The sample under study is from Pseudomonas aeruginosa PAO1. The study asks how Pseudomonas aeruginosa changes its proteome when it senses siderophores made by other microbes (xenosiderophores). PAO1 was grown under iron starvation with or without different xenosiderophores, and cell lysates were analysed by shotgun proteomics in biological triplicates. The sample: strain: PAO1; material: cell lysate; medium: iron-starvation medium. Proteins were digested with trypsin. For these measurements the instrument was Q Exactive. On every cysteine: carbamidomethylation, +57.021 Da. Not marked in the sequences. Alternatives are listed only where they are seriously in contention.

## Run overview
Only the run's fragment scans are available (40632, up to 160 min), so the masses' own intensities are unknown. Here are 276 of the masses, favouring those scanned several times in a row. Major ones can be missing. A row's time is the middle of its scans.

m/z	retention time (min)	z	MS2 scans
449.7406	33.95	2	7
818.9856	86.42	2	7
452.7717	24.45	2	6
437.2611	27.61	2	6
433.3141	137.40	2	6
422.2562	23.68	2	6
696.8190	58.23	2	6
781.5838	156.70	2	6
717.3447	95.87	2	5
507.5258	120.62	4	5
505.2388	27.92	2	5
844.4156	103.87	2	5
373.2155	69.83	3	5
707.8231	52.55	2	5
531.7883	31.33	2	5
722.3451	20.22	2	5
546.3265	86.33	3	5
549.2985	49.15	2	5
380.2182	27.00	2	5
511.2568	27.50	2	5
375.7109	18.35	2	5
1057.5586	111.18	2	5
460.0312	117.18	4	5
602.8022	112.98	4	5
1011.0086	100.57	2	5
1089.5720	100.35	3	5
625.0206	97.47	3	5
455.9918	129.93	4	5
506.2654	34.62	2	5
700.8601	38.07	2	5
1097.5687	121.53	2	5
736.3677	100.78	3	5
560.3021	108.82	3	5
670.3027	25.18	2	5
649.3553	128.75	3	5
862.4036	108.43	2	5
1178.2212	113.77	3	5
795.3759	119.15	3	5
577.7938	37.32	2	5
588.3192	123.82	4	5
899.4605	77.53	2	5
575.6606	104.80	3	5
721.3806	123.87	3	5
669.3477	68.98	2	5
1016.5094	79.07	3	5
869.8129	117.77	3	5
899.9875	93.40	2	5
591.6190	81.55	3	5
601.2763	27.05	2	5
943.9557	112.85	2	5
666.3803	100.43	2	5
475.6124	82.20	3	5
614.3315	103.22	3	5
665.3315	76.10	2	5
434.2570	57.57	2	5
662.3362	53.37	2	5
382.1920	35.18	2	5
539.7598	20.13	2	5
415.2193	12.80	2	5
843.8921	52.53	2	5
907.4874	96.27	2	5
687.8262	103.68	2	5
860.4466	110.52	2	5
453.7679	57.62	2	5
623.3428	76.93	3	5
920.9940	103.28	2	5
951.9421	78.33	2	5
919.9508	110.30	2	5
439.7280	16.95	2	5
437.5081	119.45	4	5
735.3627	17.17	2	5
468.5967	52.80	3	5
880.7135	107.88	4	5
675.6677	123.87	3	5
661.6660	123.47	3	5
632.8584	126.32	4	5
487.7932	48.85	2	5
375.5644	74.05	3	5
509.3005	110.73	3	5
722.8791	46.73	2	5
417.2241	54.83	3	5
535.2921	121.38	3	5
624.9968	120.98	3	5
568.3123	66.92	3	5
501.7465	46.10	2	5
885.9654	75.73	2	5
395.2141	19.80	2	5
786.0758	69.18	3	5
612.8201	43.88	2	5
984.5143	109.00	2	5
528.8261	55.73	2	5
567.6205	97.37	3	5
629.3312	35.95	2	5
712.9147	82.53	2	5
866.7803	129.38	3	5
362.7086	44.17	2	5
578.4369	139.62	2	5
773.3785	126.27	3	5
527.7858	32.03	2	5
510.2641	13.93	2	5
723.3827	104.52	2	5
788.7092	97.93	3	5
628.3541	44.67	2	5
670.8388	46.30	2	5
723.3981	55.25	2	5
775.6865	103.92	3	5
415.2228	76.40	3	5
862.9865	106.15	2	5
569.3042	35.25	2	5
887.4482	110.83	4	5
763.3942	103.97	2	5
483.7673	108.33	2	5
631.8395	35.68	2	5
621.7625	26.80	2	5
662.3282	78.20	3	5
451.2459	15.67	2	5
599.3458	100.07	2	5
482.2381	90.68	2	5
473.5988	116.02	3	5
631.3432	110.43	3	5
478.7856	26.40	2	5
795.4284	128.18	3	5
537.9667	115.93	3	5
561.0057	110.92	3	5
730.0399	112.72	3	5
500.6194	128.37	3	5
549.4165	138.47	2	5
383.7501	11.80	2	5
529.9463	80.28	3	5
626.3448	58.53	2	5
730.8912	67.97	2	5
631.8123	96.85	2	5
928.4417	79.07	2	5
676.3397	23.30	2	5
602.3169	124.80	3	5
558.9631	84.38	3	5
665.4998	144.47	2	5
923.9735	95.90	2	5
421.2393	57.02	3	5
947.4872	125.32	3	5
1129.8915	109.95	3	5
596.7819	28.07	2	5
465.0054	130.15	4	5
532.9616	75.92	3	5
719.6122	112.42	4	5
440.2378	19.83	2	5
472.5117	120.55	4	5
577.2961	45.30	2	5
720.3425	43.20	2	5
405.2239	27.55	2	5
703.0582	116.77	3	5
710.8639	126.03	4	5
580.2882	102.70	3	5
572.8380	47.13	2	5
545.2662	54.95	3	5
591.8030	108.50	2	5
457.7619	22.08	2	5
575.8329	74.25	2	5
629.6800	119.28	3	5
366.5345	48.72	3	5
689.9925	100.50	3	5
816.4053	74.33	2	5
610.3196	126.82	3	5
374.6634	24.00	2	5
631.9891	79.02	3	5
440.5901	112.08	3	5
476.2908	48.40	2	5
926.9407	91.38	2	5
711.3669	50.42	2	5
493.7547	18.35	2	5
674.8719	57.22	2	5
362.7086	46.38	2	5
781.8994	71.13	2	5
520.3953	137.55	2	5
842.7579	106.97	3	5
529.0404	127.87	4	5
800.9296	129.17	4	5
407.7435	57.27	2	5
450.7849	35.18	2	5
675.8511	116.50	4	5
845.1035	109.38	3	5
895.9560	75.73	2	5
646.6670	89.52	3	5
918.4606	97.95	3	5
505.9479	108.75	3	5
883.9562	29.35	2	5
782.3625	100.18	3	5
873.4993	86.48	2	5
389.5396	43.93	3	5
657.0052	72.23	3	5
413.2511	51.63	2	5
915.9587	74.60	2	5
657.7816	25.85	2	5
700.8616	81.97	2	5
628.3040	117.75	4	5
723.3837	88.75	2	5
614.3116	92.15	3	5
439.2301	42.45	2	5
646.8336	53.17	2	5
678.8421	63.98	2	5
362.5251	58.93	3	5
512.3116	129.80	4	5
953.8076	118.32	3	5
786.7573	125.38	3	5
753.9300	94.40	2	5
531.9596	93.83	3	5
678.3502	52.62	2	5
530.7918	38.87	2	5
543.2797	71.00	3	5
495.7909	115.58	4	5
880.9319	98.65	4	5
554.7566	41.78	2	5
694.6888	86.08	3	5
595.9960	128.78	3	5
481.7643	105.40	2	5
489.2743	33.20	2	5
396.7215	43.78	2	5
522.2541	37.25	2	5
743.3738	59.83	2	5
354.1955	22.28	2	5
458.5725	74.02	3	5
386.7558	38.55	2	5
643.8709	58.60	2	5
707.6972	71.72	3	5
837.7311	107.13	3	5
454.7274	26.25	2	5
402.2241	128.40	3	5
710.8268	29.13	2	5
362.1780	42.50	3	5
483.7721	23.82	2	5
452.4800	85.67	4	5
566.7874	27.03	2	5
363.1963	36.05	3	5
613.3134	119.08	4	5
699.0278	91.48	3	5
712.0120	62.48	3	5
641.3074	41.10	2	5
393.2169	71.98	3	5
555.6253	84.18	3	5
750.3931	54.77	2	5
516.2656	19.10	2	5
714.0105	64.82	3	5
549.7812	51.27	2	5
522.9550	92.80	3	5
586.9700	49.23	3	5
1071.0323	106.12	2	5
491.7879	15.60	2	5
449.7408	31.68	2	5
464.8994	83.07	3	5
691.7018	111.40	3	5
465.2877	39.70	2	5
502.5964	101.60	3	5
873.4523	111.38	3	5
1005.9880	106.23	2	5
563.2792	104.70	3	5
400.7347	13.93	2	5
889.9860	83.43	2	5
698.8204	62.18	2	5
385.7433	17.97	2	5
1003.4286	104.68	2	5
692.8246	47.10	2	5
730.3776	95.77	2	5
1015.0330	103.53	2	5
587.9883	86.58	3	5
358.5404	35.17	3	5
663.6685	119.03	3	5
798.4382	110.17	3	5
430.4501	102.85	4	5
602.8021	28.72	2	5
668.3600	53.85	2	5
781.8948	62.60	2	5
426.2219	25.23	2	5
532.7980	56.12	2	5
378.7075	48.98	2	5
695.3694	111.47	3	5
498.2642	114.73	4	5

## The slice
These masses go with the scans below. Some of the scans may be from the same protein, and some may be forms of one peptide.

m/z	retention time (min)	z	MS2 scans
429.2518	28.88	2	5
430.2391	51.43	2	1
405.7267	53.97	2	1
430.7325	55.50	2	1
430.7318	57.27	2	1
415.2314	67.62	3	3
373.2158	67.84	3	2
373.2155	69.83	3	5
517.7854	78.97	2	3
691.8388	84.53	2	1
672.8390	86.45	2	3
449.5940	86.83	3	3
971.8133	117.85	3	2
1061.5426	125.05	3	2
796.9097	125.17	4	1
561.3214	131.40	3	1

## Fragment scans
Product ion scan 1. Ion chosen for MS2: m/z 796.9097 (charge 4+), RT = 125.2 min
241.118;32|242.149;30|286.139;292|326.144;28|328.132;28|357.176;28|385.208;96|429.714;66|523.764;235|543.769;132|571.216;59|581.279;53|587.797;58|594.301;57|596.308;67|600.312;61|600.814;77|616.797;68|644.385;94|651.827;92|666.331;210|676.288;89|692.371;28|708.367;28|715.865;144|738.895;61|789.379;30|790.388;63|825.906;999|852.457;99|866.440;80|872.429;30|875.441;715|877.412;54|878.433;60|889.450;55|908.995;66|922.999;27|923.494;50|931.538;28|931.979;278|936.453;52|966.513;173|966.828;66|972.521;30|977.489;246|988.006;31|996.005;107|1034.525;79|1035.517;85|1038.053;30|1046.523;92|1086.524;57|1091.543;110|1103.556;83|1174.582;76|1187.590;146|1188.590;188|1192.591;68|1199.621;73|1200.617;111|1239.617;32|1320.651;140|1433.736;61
Best hit: DAVVLAHDGVGGTQLVGYVVADSAEDAERLR via the M+2 peak, 0.99
Protein: Pyoverdine synthetase D (pvdD, Q9I182)
Fragment assignments: int(QL) 242.149; b3 286.139; b4 385.208; y9++ 523.764; y10++ 581.279; b13-H2O++ 587.797; y11++ 616.797; y5 644.385; b14-H2O++ 651.827; y12++ 666.331; b15-H2O++ 708.367; y13++ 715.865; y15++ 825.906; y16-H2O++ 866.440; y16++ 875.441; b9 878.433; y17++ 931.979; y18++ 996.005; b11 1034.525; y9 1046.523; b12 1091.543; y21++ 1103.556; b13-H2O 1174.582; b13 1192.591; b14 1320.651; b15 1433.736

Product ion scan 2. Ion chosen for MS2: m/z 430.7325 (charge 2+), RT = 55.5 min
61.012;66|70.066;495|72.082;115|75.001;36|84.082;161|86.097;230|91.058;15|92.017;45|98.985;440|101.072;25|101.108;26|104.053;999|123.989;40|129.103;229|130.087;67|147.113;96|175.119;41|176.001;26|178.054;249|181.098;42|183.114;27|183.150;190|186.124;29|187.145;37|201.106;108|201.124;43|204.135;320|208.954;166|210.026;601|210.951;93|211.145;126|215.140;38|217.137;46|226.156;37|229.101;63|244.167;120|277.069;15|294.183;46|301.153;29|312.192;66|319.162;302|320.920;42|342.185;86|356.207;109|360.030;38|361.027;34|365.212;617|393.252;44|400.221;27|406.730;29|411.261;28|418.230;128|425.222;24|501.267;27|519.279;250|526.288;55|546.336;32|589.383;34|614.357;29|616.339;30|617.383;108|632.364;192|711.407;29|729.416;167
Best hit: MPLTVN[Deamidated]GK, 0.99
Protein: Pyoverdine synthetase D (pvdD, Q9I182)
Fragment assignments: P immonium 70.066; V immonium 72.082; K-NH3 immonium 84.082; L/I immonium 86.097; K immonium 101.108; M immonium 104.053; y1-H2O 129.103; y1-NH3 130.087; y1 147.113; int(TV-H2O) 183.114; int(PL-CO) 183.150; y2-H2O 186.124; int(LT-CO) 187.145; a2 201.106; int(TV) 201.124; y2 204.135; int(PL) 211.145; int(LT) 215.140; b2 229.101; int(PLT-H2O) 294.183; y3-H2O 301.153; int(PLT) 312.192; y3 319.162; b3 342.185; y7-H2O++ 356.207; y7++ 365.212; y4-H2O 400.221; int(PLTV) 411.261; y4 418.230; b4-H2O 425.222; y5-H2O 501.267; y5 519.279; int(PLTVN[Deamidated]) 526.288; y6-H2O 614.357; y6 632.364; y7-H2O 711.407; y7 729.416

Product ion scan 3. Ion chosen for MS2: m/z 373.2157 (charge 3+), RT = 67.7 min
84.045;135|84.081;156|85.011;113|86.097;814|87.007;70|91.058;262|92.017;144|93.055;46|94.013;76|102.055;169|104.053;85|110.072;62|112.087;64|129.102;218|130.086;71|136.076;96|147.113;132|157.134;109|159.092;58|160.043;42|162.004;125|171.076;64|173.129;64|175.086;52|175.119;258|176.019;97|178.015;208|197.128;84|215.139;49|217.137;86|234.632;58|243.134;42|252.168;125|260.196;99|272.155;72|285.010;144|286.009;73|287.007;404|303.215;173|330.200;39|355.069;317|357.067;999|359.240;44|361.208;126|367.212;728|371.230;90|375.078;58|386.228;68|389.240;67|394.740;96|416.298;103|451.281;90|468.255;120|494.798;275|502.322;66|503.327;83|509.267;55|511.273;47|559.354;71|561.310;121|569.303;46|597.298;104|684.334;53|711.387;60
Best hit: ESLRESLKR, 0.99
Protein: Pyoverdine synthetase D (pvdD, Q9I182)
Fragment assignments: E-H2O immonium 84.045; K-NH3 immonium 84.081; L/I immonium 86.097; a1 102.055; R-NH3 immonium 112.087; y1 175.119; b4-H2O++ 234.632; y4++ 252.168; y2 303.215; y8+++ 330.200; precursor-H2O+++ 367.212; y6-NH3++ 386.228; y6++ 394.740; y3 416.298; y7++ 451.281; b4-H2O 468.255; y8++ 494.798; y4 503.327; b5-H2O 597.298; b6-H2O 684.334

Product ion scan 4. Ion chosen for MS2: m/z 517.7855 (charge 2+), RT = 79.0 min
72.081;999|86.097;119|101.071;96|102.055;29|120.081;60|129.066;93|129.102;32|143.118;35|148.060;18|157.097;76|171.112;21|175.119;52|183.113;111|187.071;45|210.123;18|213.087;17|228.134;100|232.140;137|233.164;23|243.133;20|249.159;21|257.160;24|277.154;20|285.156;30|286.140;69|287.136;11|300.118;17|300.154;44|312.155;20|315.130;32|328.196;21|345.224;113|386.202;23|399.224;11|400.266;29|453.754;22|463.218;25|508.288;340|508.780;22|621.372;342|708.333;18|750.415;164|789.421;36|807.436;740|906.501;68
Best hit: GAVGELYIGR, 0.99
Protein: Pyoverdine synthetase D (pvdD, Q9I182)
Fragment assignments: V immonium 72.081; L/I immonium 86.097; a2 101.071; E immonium 102.055; b2 129.066; int(VG-CO) 129.102; int(AV-CO) 143.118; int(VG) 157.097; int(AV) 171.112; y1 175.119; int(GE) 187.071; b3-H2O 210.123; b3 228.134; y2 232.140; int(EL) 243.133; int(LY-CO) 249.159; a4 257.160; int(LY) 277.154; b4 285.156; int(VGE) 286.140; int(GEL) 300.154; y3-NH3 328.196; y3 345.224; int(VGEL) 399.224; y8++ 453.754; int(GELY) 463.218; y4 508.288; precursor-H2O++ 508.780; y5 621.372; y6 750.415; y7-H2O 789.421; y7 807.436; y8 906.501

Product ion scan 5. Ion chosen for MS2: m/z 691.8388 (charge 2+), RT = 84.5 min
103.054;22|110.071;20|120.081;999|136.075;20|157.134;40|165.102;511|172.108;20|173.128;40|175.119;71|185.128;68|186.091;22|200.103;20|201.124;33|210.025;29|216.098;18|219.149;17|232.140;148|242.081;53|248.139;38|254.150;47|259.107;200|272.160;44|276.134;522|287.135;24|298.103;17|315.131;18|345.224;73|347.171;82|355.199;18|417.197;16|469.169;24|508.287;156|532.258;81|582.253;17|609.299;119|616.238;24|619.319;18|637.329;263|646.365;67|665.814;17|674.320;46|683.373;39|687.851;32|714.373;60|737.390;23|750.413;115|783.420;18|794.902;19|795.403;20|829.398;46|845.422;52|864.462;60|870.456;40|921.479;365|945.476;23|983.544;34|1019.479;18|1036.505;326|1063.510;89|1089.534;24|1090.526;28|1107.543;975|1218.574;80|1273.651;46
Best hit: FQADGNIEYIGR, 0.99
Protein: Pyoverdine synthetase D (pvdD, Q9I182)
Fragment assignments: F immonium 120.081; Y immonium 136.075; int(QA-CO) 172.108; y1 175.119; int(QA) 200.103; y2 232.140; a2 248.139; b2-NH3 259.107; b2 276.134; int(QAD) 315.131; y3 345.224; b3 347.171; y4 508.287; y11-H2O++ 609.299; b6-NH3 616.238; y5-H2O 619.319; y5 637.329; y6 750.413; y7 864.462; y8 921.479; y9-NH3 1019.479; y9 1036.505; y10-H2O 1089.534; y10 1107.543; y11-NH3 1218.574

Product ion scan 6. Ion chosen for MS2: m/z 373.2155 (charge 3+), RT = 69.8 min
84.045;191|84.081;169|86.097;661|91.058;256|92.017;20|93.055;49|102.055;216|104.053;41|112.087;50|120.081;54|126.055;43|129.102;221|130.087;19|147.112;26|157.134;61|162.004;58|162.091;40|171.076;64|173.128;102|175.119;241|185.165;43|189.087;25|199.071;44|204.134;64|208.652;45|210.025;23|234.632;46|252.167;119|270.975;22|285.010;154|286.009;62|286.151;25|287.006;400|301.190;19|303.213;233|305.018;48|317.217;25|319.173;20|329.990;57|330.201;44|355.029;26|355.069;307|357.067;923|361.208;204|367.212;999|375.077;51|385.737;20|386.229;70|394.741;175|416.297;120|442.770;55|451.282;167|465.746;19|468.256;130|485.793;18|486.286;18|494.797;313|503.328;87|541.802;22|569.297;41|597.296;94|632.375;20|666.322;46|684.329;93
The same precursor as scan 3, but 2 min later. The peaks in common include scan 3's y2, y3, y4, y4++, y6++, y7++, y8++ and y8+++.
Best hit: ESLRESLKR, 0.99
Protein: Pyoverdine synthetase D (pvdD, Q9I182)
Fragment assignments: E-H2O immonium 84.045; K-NH3 immonium 84.081; L/I immonium 86.097; a1 102.055; R-NH3 immonium 112.087; y1 175.119; a2 189.087; b2-H2O 199.071; y3++ 208.652; b4-H2O++ 234.632; y4++ 252.167; int(RE) 286.151; y7+++ 301.190; y2 303.213; y8+++ 330.201; precursor-H2O+++ 367.212; y6-H2O++ 385.737; y6-NH3++ 386.229; y6++ 394.741; y3 416.297; y7-NH3++ 442.770; y7++ 451.282; b4-H2O 468.256; y8-H2O++ 485.793; y8-NH3++ 486.286; y8++ 494.797; y4 503.328; b5-H2O 597.296; y5 632.375; b6-H2O 684.329

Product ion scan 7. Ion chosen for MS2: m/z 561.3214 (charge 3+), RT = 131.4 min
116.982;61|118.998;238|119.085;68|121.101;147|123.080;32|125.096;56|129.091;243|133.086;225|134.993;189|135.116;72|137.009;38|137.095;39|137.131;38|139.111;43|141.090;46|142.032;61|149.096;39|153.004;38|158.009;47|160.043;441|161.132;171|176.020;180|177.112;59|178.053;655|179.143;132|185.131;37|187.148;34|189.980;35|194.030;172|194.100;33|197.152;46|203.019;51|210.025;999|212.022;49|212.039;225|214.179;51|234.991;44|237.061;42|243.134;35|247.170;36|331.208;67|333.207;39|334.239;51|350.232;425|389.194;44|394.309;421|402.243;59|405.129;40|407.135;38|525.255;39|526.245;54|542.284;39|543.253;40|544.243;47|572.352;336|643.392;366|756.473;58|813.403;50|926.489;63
Best hit: IELGEIEAALAGLAGVR, 0.90
Protein: Pyoverdine synthetase D (pvdD, Q9I182)
Fragment assignments: b2 243.134; y3 331.208; y4 402.243; b5 542.284; y6 572.352; y7 643.392; y8 756.473; b9 926.489

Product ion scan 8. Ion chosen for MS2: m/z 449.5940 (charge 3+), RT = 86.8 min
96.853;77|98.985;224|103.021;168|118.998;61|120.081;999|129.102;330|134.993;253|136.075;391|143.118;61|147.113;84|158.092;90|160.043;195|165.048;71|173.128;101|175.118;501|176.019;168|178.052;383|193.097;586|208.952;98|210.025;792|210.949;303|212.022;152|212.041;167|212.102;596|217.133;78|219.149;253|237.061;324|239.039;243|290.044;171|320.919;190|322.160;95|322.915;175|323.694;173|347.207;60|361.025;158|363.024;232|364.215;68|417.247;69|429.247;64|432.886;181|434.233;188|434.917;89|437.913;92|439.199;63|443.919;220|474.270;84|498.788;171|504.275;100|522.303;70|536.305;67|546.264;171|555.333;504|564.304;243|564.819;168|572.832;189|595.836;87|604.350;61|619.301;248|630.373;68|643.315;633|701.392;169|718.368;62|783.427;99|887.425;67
Best hit: GYLRRPGLSATR, 0.99
Protein: Pyoverdine synthetase D (pvdD, Q9I182)
Fragment assignments: Y immonium 136.075; y1-NH3 158.092; y1 175.118; a2 193.097; b5++ 323.694; y3 347.207; y8++ 429.247; y4 434.233; precursor-NH3+++ 443.919; y9-NH3++ 498.788; b10++ 536.305; y10-NH3++ 555.333; y6 604.350; y7 701.392; b7-NH3 783.427

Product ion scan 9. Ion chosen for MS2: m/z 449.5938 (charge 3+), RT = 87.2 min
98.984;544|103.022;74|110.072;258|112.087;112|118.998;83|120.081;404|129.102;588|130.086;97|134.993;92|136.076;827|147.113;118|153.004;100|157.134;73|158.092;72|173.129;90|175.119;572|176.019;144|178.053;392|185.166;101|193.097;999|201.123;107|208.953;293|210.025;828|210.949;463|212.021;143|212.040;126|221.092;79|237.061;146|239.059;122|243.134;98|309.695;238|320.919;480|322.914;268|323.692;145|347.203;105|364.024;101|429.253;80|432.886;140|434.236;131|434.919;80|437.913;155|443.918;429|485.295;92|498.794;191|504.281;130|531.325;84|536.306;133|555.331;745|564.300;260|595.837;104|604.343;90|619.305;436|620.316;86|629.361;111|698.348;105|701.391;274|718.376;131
Same precursor as scan 8 and at about the same time. Recurring here: scan 8's b5++, b10++, y1, y3, y4, y6, y7 and y8++.
Best hit: GYLRRPGLSATR, 0.99
Protein: Pyoverdine synthetase D (pvdD, Q9I182)
Fragment assignments: R-NH3 immonium 112.087; Y immonium 136.076; y1-NH3 158.092; y1 175.119; a2 193.097; b2 221.092; b5++ 323.692; y3 347.203; y8++ 429.253; y4 434.236; precursor-NH3+++ 443.918; b10++ 536.306; y10-NH3++ 555.331; y6 604.343; y7 701.391

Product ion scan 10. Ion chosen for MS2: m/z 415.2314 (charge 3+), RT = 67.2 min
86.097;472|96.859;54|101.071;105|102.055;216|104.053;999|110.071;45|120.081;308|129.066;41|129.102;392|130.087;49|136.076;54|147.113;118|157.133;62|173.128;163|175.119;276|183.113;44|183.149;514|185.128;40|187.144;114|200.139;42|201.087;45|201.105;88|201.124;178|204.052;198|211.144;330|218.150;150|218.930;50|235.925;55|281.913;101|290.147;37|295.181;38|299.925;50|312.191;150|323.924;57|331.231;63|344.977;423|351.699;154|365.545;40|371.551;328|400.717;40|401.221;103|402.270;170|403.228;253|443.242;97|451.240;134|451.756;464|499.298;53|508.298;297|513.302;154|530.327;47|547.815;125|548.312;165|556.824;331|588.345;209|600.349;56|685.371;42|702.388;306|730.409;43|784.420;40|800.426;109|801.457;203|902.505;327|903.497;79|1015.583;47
Relative to scan 2, this peptide measures about 383.22 Da heavier. Shifted by that mass, divided by the ion's charge: scan 2's y3 to 702.388 (y6 here), y4 to 801.457 (y7 here), y5 to 902.505 (y8 here), y6 to 1015.583 (y9 here), y7++ to 556.824 (y10++ here).
Best hit: MPLTVNGKLDR, 0.99
Protein: Pyoverdine synthetase D (pvdD, Q9I182)
Fragment assignments: L/I immonium 86.097; M immonium 104.053; int(TV-CO) 173.128; y1 175.119; int(TV-H2O) 183.113; int(PL-CO) 183.149; a2 201.105; int(TV) 201.124; int(PL) 211.144; y2 290.147; int(PLT) 312.191; y6++ 351.699; y10+++ 371.551; y3 403.228; y8-NH3++ 443.242; y8++ 451.756; y9-H2O++ 499.298; y9++ 508.298; y10-H2O++ 547.815; y10-NH3++ 548.312; y10++ 556.824; y5 588.345; y6 702.388; y7 801.457; y8 902.505; y9 1015.583

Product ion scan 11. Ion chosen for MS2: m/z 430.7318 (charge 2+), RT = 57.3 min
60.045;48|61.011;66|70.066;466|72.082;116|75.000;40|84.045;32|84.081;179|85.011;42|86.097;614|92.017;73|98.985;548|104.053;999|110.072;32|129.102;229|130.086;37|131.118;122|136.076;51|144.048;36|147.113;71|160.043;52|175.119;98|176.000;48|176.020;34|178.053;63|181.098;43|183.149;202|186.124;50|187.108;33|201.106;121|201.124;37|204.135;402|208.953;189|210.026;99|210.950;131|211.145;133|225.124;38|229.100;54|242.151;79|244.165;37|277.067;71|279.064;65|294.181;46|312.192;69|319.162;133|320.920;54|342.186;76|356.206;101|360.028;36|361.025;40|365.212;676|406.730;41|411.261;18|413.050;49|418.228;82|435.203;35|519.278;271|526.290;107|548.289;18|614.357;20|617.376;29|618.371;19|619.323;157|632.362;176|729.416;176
Same precursor as scan 2, but 2 min later. The peaks in common include scan 2's y1, y2, y3, y4, y5, y6, y7 and y7++.
Best hit: MPLTVN[Deamidated]GK, 0.99
Protein: Pyoverdine synthetase D (pvdD, Q9I182)
Fragment assignments: P immonium 70.066; V immonium 72.082; K-NH3 immonium 84.081; L/I immonium 86.097; M immonium 104.053; y1-H2O 129.102; y1-NH3 130.086; y1 147.113; int(PL-CO) 183.149; y2-H2O 186.124; y2-NH3 187.108; a2 201.106; int(TV) 201.124; y2 204.135; int(PL) 211.145; b2 229.100; int(PLT-H2O) 294.181; int(PLT) 312.192; y3 319.162; b3 342.186; y7-H2O++ 356.206; y7++ 365.212; int(PLTV) 411.261; y4 418.228; y5 519.278; int(PLTVN[Deamidated]) 526.290; y6-H2O 614.357; y6 632.362; y7 729.416

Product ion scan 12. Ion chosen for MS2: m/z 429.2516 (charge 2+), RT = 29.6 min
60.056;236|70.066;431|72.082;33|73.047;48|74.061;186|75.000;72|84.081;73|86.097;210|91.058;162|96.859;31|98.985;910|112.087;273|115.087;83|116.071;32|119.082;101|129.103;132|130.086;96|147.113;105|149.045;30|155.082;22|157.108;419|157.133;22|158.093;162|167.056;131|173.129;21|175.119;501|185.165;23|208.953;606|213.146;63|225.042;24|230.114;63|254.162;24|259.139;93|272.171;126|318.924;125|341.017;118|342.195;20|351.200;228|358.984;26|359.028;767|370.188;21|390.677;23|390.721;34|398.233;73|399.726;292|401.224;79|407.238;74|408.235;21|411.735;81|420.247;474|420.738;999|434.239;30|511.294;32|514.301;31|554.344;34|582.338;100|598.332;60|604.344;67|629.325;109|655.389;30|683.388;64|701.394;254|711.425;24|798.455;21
Against scan 9, the neutral mass is about 489.27 Da lighter. The peaks in common include that scan's y1, y4, y6 and y7.
Best hit: RPGLSATR, 0.99
Protein: Pyoverdine synthetase D (pvdD, Q9I182)
Fragment assignments: P immonium 70.066; T immonium 74.061; L/I immonium 86.097; R-NH3 immonium 112.087; y1-H2O 157.108; y1-NH3 158.093; y1 175.119; b2 254.162; y2-NH3 259.139; b7++ 342.195; y7++ 351.200; b4-NH3 407.238; precursor-H2O++ 420.247; precursor-NH3++ 420.738; y4 434.239; b5 511.294; a6 554.344; b6 582.338; y6 604.344; a7 655.389; b7 683.388; y7 701.394

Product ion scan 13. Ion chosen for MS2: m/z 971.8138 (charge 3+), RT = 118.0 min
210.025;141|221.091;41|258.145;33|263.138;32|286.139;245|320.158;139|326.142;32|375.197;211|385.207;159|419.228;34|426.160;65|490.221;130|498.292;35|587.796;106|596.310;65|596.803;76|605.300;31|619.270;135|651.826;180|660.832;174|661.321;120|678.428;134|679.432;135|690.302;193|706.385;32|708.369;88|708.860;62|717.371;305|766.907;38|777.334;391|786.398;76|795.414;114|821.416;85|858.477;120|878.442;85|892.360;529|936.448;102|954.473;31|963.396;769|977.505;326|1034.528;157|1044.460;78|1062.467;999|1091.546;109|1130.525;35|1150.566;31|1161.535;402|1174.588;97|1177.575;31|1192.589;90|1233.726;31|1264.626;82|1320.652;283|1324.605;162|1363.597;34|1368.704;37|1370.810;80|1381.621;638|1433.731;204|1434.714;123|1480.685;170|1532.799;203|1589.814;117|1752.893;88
Best hit: DAVVLAHDGVGGTQLVGYVVADSAEDAER, 0.99
Protein: Pyoverdine synthetase D (pvdD, Q9I182)
Fragment assignments: int(GY) 221.091; a3 258.145; int(YV) 263.138; b3 286.139; int(VGY) 320.158; y3 375.197; b4 385.207; int(VGYV) 419.228; y4 490.221; b5 498.292; b13-H2O++ 587.796; b13++ 596.803; y5 619.270; b14-H2O++ 651.826; b14++ 660.832; y6 690.302; b7 706.385; b15-H2O++ 708.369; b15-NH3++ 708.860; b15++ 717.371; b16++ 766.907; y7 777.334; b17-H2O++ 786.398; b17++ 795.414; b8 821.416; b9 878.442; y8 892.360; y9 963.396; b10 977.505; b11 1034.528; y10-H2O 1044.460; y10 1062.467; b12 1091.546; y11 1161.535; b13-H2O 1174.588; b13 1192.589; b14 1320.652; y12 1324.605; y13-H2O 1363.597; y13 1381.621; b15 1433.731; y14 1480.685; b16 1532.799; b17 1589.814; b18 1752.893

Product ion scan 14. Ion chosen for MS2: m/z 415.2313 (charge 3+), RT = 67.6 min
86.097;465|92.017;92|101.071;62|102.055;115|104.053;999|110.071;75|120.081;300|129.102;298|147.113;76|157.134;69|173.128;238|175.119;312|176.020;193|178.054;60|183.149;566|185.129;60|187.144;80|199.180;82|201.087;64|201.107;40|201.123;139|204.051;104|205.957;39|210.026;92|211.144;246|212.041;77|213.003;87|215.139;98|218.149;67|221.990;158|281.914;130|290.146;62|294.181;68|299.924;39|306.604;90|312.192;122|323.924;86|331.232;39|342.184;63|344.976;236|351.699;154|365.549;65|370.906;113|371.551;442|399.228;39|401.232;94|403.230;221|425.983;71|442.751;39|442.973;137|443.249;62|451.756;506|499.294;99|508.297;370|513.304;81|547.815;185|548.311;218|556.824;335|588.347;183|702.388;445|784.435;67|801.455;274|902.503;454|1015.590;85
Same precursor as scan 10 and at about the same time. The peaks in common include scan 10's y6++, y7, y8, y8++, y9, y9++, y10++ and y10+++.
Best hit: MPLTVNGKLDR, 0.99
Protein: Pyoverdine synthetase D (pvdD, Q9I182)
Fragment assignments: L/I immonium 86.097; M immonium 104.053; int(TV-CO) 173.128; y1 175.119; int(PL-CO) 183.149; int(LT-CO) 187.144; a2 201.107; int(TV) 201.123; int(PL) 211.144; int(LT) 215.139; y2 290.146; int(PLT-H2O) 294.181; int(PLT) 312.192; b3 342.184; y6++ 351.699; y10+++ 371.551; y7++ 401.232; y3 403.230; y8-H2O++ 442.751; y8++ 451.756; y9-H2O++ 499.294; y9++ 508.297; y10-H2O++ 547.815; y10-NH3++ 548.311; y10++ 556.824; y5 588.347; y6 702.388; y7-NH3 784.435; y7 801.455; y8 902.503; y9 1015.590

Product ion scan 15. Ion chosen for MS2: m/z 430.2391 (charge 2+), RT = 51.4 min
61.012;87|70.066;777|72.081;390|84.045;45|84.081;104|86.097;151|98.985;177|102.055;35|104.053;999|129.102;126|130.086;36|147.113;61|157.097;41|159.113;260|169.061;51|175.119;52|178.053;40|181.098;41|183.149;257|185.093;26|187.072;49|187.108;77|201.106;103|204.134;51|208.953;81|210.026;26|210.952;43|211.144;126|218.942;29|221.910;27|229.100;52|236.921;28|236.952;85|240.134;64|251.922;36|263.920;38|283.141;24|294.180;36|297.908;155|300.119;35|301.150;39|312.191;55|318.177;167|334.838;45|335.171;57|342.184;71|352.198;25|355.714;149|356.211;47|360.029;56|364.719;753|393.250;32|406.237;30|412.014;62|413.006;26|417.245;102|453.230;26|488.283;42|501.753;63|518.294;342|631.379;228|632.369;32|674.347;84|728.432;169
Relative to scan 11, this peptide measures about 0.99 Da lighter. Recurring here: scan 11's b2, b3, y1 and y2. Moved by the same mass: that scan's y3 to 318.177, y4 to 417.245, y5 to 518.294, y6 to 631.379, y7 to 728.432.
Best hit: MPLTVNGK, 0.99
Protein: Pyoverdine synthetase D (pvdD, Q9I182)
Fragment assignments: P immonium 70.066; V immonium 72.081; K-NH3 immonium 84.081; L/I immonium 86.097; M immonium 104.053; y1-H2O 129.102; y1-NH3 130.086; y1 147.113; int(PL-CO) 183.149; y2-NH3 187.108; a2 201.106; y2 204.134; int(PL) 211.144; b2 229.100; int(PLT-H2O) 294.180; y3-NH3 301.150; int(PLT) 312.191; y3 318.177; b3 342.184; y7-H2O++ 355.714; y7++ 364.719; y4 417.245; y5 518.294; y6 631.379; y7 728.432

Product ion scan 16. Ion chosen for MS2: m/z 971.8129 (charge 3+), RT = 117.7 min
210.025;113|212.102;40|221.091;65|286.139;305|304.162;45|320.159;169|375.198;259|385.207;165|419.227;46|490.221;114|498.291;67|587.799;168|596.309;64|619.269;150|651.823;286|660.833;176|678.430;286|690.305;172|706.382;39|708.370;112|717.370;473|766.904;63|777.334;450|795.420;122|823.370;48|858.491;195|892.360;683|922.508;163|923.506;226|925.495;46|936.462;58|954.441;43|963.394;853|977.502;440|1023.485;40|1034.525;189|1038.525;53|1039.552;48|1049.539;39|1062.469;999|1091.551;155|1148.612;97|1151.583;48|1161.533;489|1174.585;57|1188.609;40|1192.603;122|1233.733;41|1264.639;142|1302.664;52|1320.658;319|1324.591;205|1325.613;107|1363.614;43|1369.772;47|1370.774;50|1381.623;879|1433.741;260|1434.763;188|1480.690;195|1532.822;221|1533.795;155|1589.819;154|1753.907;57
The same precursor as scan 13 and at about the same time. The peaks in common include scan 13's y7, y8, y9, y10, y11, y12, y13 and y14.
Best hit: DAVVLAHDGVGGTQLVGYVVADSAEDAER, 0.99
Protein: Pyoverdine synthetase D (pvdD, Q9I182)
Fragment assignments: int(GY) 221.091; b3 286.139; y2 304.162; int(VGY) 320.159; y3 375.198; b4 385.207; int(VGYV) 419.227; y4 490.221; b5 498.291; b13-H2O++ 587.799; y5 619.269; b14-H2O++ 651.823; b14++ 660.833; y6 690.305; b7 706.382; b15-H2O++ 708.370; b15++ 717.370; b16++ 766.904; y7 777.334; b17++ 795.420; y8 892.360; y9 963.394; b10 977.502; b11 1034.525; y10 1062.469; b12 1091.551; y11 1161.533; b13-H2O 1174.585; b13 1192.603; b14 1320.658; y12 1324.591; y13-H2O 1363.614; y13 1381.623; b15 1433.741; y14 1480.690; b16 1532.822; b17 1589.819

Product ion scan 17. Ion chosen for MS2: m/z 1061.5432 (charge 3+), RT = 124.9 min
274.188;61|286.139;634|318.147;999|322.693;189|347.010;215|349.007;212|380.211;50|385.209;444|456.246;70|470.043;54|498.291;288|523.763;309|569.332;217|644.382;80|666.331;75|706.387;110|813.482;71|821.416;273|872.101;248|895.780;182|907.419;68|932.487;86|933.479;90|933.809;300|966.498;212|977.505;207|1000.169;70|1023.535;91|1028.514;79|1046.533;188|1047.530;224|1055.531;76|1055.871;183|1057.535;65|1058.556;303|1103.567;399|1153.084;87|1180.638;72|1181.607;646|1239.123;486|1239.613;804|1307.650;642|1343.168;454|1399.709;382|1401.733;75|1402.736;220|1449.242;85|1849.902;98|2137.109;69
Against scan 13, the neutral mass is about 269.19 Da heavier. Shared peaks include that scan's b3, b4, b5, b7, b8 and b10. Moved by the same mass: scan 13's y3 to 644.382 (y5 here), y7 to 1046.533 (y9 here).
Best hit: DAVVLAHDGVGGTQLVGYVVADSAEDAERLR, 0.90
Protein: Pyoverdine synthetase D (pvdD, Q9I182)
Fragment assignments: b3 286.139; y5++ 322.693; y6++ 380.211; b4 385.209; b5 498.291; y9++ 523.763; b6 569.332; y5 644.382; y12++ 666.331; b7 706.387; b8 821.416; y28+++ 966.498; b10 977.505; y9-H2O 1028.514; y9 1046.533; y9 M+1 1047.530; precursor-H2O+++ 1055.531; precursor-NH3+++ 1055.871; y21++ 1103.567; y22++ 1153.084; y23++ 1181.607; y24++ 1239.123; y25++ 1307.650; y26++ 1343.168; y27++ 1399.709; y28++ 1449.242; b22 2137.109

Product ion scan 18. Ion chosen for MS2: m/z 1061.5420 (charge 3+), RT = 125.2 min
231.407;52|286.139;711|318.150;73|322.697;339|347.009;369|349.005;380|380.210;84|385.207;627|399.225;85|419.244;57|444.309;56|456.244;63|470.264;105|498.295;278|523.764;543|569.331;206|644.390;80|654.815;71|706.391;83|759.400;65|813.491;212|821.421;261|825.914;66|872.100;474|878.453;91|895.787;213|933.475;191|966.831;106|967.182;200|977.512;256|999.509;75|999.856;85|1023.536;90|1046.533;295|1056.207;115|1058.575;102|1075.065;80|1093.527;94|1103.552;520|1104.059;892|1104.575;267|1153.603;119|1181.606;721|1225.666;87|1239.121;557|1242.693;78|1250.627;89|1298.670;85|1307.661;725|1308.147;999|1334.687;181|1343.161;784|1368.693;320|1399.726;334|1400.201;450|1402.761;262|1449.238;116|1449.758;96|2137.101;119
The same precursor as scan 17 and at about the same time. The peaks in common include that scan's y9++, y21++, y23++, y24++, y25++, y26++, y27++ and y28++.
Best hit: DAVVLAHDGVGGTQLVGYVVADSAEDAERLR, 0.90
Protein: Pyoverdine synthetase D (pvdD, Q9I182)
Fragment assignments: b3 286.139; y5++ 322.697; y6++ 380.210; b4 385.207; y3 444.309; b5 498.295; y9++ 523.764; b6 569.331; y5 644.390; b7 706.391; y6 759.400; b8 821.421; y15++ 825.914; b9 878.453; b10 977.512; y9 1046.533; y20++ 1075.065; y21++ 1103.552; b23-NH3++ 1104.059; y23++ 1181.606; y24++ 1239.121; y25++ 1307.661; y26++ 1343.161; y27++ 1399.726; y28++ 1449.238; b22 2137.101

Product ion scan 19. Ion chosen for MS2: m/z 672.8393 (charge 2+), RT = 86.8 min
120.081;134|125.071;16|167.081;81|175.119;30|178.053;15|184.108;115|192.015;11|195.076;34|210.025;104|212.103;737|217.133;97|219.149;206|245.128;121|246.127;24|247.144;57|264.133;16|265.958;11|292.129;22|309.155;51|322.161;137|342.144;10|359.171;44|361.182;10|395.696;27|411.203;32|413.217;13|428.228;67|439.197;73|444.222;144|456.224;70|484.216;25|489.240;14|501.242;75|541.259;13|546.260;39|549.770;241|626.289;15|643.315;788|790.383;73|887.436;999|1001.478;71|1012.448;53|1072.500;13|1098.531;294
Best hit: FVPNPFPGGAGER, 0.99
Protein: Pyoverdine synthetase D (pvdD, Q9I182)
Fragment assignments: F immonium 120.081; y1 175.119; int(PN-CO) 184.108; int(PN) 212.103; int(PF-CO) 217.133; a2 219.149; int(PF) 245.128; b2 247.144; int(PNP) 309.155; y7++ 322.161; int(NPF) 359.171; y3 361.182; y8++ 395.696; y9++ 444.222; int(PNPF) 456.224; y5 489.240; y10++ 501.242; y11-NH3++ 541.259; y6 546.260; y11++ 549.770; y7-NH3 626.289; y7 643.315; y8 790.383; y9 887.436; y10 1001.478; y11 1098.531

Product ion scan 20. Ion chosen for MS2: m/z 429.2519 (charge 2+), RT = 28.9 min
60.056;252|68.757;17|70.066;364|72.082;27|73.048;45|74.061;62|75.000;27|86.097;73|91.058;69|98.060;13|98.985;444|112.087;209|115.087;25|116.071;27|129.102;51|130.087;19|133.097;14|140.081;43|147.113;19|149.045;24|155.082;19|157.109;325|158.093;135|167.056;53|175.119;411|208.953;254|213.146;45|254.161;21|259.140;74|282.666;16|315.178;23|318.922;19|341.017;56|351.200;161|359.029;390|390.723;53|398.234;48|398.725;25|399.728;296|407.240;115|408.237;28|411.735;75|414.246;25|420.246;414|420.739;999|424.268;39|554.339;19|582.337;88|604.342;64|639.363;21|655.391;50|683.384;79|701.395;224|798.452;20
The same precursor as scan 12. Recurring here: scan 12's b2, b6, b7, y1, y6, y7 and y7++.
Best hit: RPGLSATR, 0.99
Protein: Pyoverdine synthetase D (pvdD, Q9I182)
Fragment assignments: P immonium 70.066; T immonium 74.061; L/I immonium 86.097; R-NH3 immonium 112.087; int(PG) 155.082; y1-H2O 157.109; y1-NH3 158.093; y1 175.119; b2 254.161; y2-NH3 259.140; b6-H2O++ 282.666; y7++ 351.200; b4-NH3 407.240; precursor-H2O++ 420.246; precursor-NH3++ 420.739; b4 424.268; a6 554.339; b6 582.337; y6 604.342; a7 655.391; b7 683.384; y7 701.395

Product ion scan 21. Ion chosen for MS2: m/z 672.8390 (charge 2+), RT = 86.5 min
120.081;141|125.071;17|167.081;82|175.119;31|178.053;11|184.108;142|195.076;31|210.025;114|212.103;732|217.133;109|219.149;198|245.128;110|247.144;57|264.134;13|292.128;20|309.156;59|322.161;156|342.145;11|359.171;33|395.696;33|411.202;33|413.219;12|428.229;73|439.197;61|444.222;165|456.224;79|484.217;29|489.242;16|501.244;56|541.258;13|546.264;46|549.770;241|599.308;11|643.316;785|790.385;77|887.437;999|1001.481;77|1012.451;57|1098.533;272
The same precursor as scan 19 and at about the same time. The peaks in common include that scan's y8, y8++, y9, y9++, y10, y10++, y11 and y11++.
Best hit: FVPNPFPGGAGER, 0.99
Protein: Pyoverdine synthetase D (pvdD, Q9I182)
Fragment assignments: F immonium 120.081; y1 175.119; int(PN-CO) 184.108; int(PN) 212.103; int(PF-CO) 217.133; a2 219.149; int(PF) 245.128; b2 247.144; int(PNP) 309.156; y7++ 322.161; int(NPF) 359.171; y8++ 395.696; y9++ 444.222; int(PNPF) 456.224; y5 489.242; y10++ 501.244; y11-NH3++ 541.258; y6 546.264; y11++ 549.770; y12++ 599.308; y7 643.316; y8 790.385; y9 887.437; y10 1001.481; y11 1098.533

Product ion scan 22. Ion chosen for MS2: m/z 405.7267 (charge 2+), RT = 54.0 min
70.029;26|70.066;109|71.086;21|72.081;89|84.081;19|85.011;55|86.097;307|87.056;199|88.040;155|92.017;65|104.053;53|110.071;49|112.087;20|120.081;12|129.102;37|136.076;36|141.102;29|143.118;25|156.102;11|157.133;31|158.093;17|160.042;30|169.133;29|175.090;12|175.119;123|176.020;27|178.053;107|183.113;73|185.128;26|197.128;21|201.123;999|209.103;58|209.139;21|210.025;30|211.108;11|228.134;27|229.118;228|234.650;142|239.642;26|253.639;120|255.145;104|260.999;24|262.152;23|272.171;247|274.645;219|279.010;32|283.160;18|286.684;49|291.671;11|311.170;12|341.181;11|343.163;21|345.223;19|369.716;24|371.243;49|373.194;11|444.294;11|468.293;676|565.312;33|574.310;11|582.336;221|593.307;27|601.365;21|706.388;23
Best hit: DLNPVPR, 0.99
Protein: Pyoverdine synthetase D (pvdD, Q9I182)
Fragment assignments: P immonium 70.066; V immonium 72.081; L/I immonium 86.097; N immonium 87.056; a1 88.040; R-NH3 immonium 112.087; y1-NH3 158.093; int(PV-CO) 169.133; y1 175.119; int(PV) 197.128; a2 201.123; b2-H2O 211.108; int(LN) 228.134; b2 229.118; y4++ 234.650; y2-NH3 255.145; y2 272.171; y5-NH3++ 283.160; y5++ 291.671; int(NPV) 311.170; b3 343.163; y3 371.243; y4 468.293; y5-NH3 565.312; y5 582.336

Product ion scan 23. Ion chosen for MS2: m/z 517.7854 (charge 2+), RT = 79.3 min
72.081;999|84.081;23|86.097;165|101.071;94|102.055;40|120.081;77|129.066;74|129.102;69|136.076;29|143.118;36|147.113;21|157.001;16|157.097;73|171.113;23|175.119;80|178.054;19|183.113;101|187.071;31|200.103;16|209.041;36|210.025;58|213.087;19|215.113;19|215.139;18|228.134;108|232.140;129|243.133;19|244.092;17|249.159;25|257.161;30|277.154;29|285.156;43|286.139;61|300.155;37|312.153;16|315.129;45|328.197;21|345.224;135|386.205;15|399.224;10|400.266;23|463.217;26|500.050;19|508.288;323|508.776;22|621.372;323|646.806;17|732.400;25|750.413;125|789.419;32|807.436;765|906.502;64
The same precursor as scan 4 and at about the same time. Shared peaks include scan 4's y1, y2, y3, y4, y5, y6, y7 and y8.
Best hit: GAVGELYIGR, 0.99
Protein: Pyoverdine synthetase D (pvdD, Q9I182)
Fragment assignments: V immonium 72.081; L/I immonium 86.097; a2 101.071; E immonium 102.055; b2 129.066; int(VG-CO) 129.102; Y immonium 136.076; int(AV-CO) 143.118; int(VG) 157.097; int(AV) 171.113; y1 175.119; int(GE) 187.071; y2-NH3 215.113; int(EL-CO) 215.139; b3 228.134; y2 232.140; int(EL) 243.133; int(LY-CO) 249.159; a4 257.161; int(LY) 277.154; b4 285.156; int(VGE) 286.139; int(GEL) 300.155; y3-NH3 328.197; y3 345.224; int(VGEL) 399.224; int(GELY) 463.217; y4 508.288; precursor-H2O++ 508.776; y5 621.372; y6-H2O 732.400; y6 750.413; y7-H2O 789.419; y7 807.436; y8 906.502

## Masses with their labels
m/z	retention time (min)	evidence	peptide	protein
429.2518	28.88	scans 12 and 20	RPGLSATR	pvdD
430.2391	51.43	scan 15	MPLTVNGK	pvdD
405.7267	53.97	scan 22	DLNPVPR	pvdD
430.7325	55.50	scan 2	MPLTVN[Deamidated]GK	pvdD
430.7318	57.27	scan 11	MPLTVN[Deamidated]GK	pvdD
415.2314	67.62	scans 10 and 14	MPLTVNGKLDR	pvdD
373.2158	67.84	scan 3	ESLRESLKR	pvdD
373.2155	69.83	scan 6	ESLRESLKR	pvdD
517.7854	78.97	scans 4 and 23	GAVGELYIGR	pvdD
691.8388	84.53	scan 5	FQADGNIEYIGR	pvdD
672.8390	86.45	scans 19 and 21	FVPNPFPGGAGER	pvdD
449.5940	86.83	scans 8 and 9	GYLRRPGLSATR	pvdD
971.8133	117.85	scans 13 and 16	DAVVLAHDGVGGTQLVGYVVADSAEDAER	pvdD
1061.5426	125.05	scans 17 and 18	DAVVLAHDGVGGTQLVGYVVADSAEDAERLR	pvdD
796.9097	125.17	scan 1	DAVVLAHDGVGGTQLVGYVVADSAEDAERLR via the M+2 peak	pvdD
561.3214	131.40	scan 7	IELGEIEAALAGLAGVR	pvdD

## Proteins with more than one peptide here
- Scans 1, 2, 3, 4, 5, 6, 7, 8, 9, 10, 11, 12, 13, 14, 15, 16, 17, 18, 19, 20, 21, 22 and 23: 12 peptides of Pyoverdine synthetase D (pvdD, Q9I182). These scans cover residues 840-856, 862-886, 896-907, 919-975 and 992-1002 of its 2448 residues.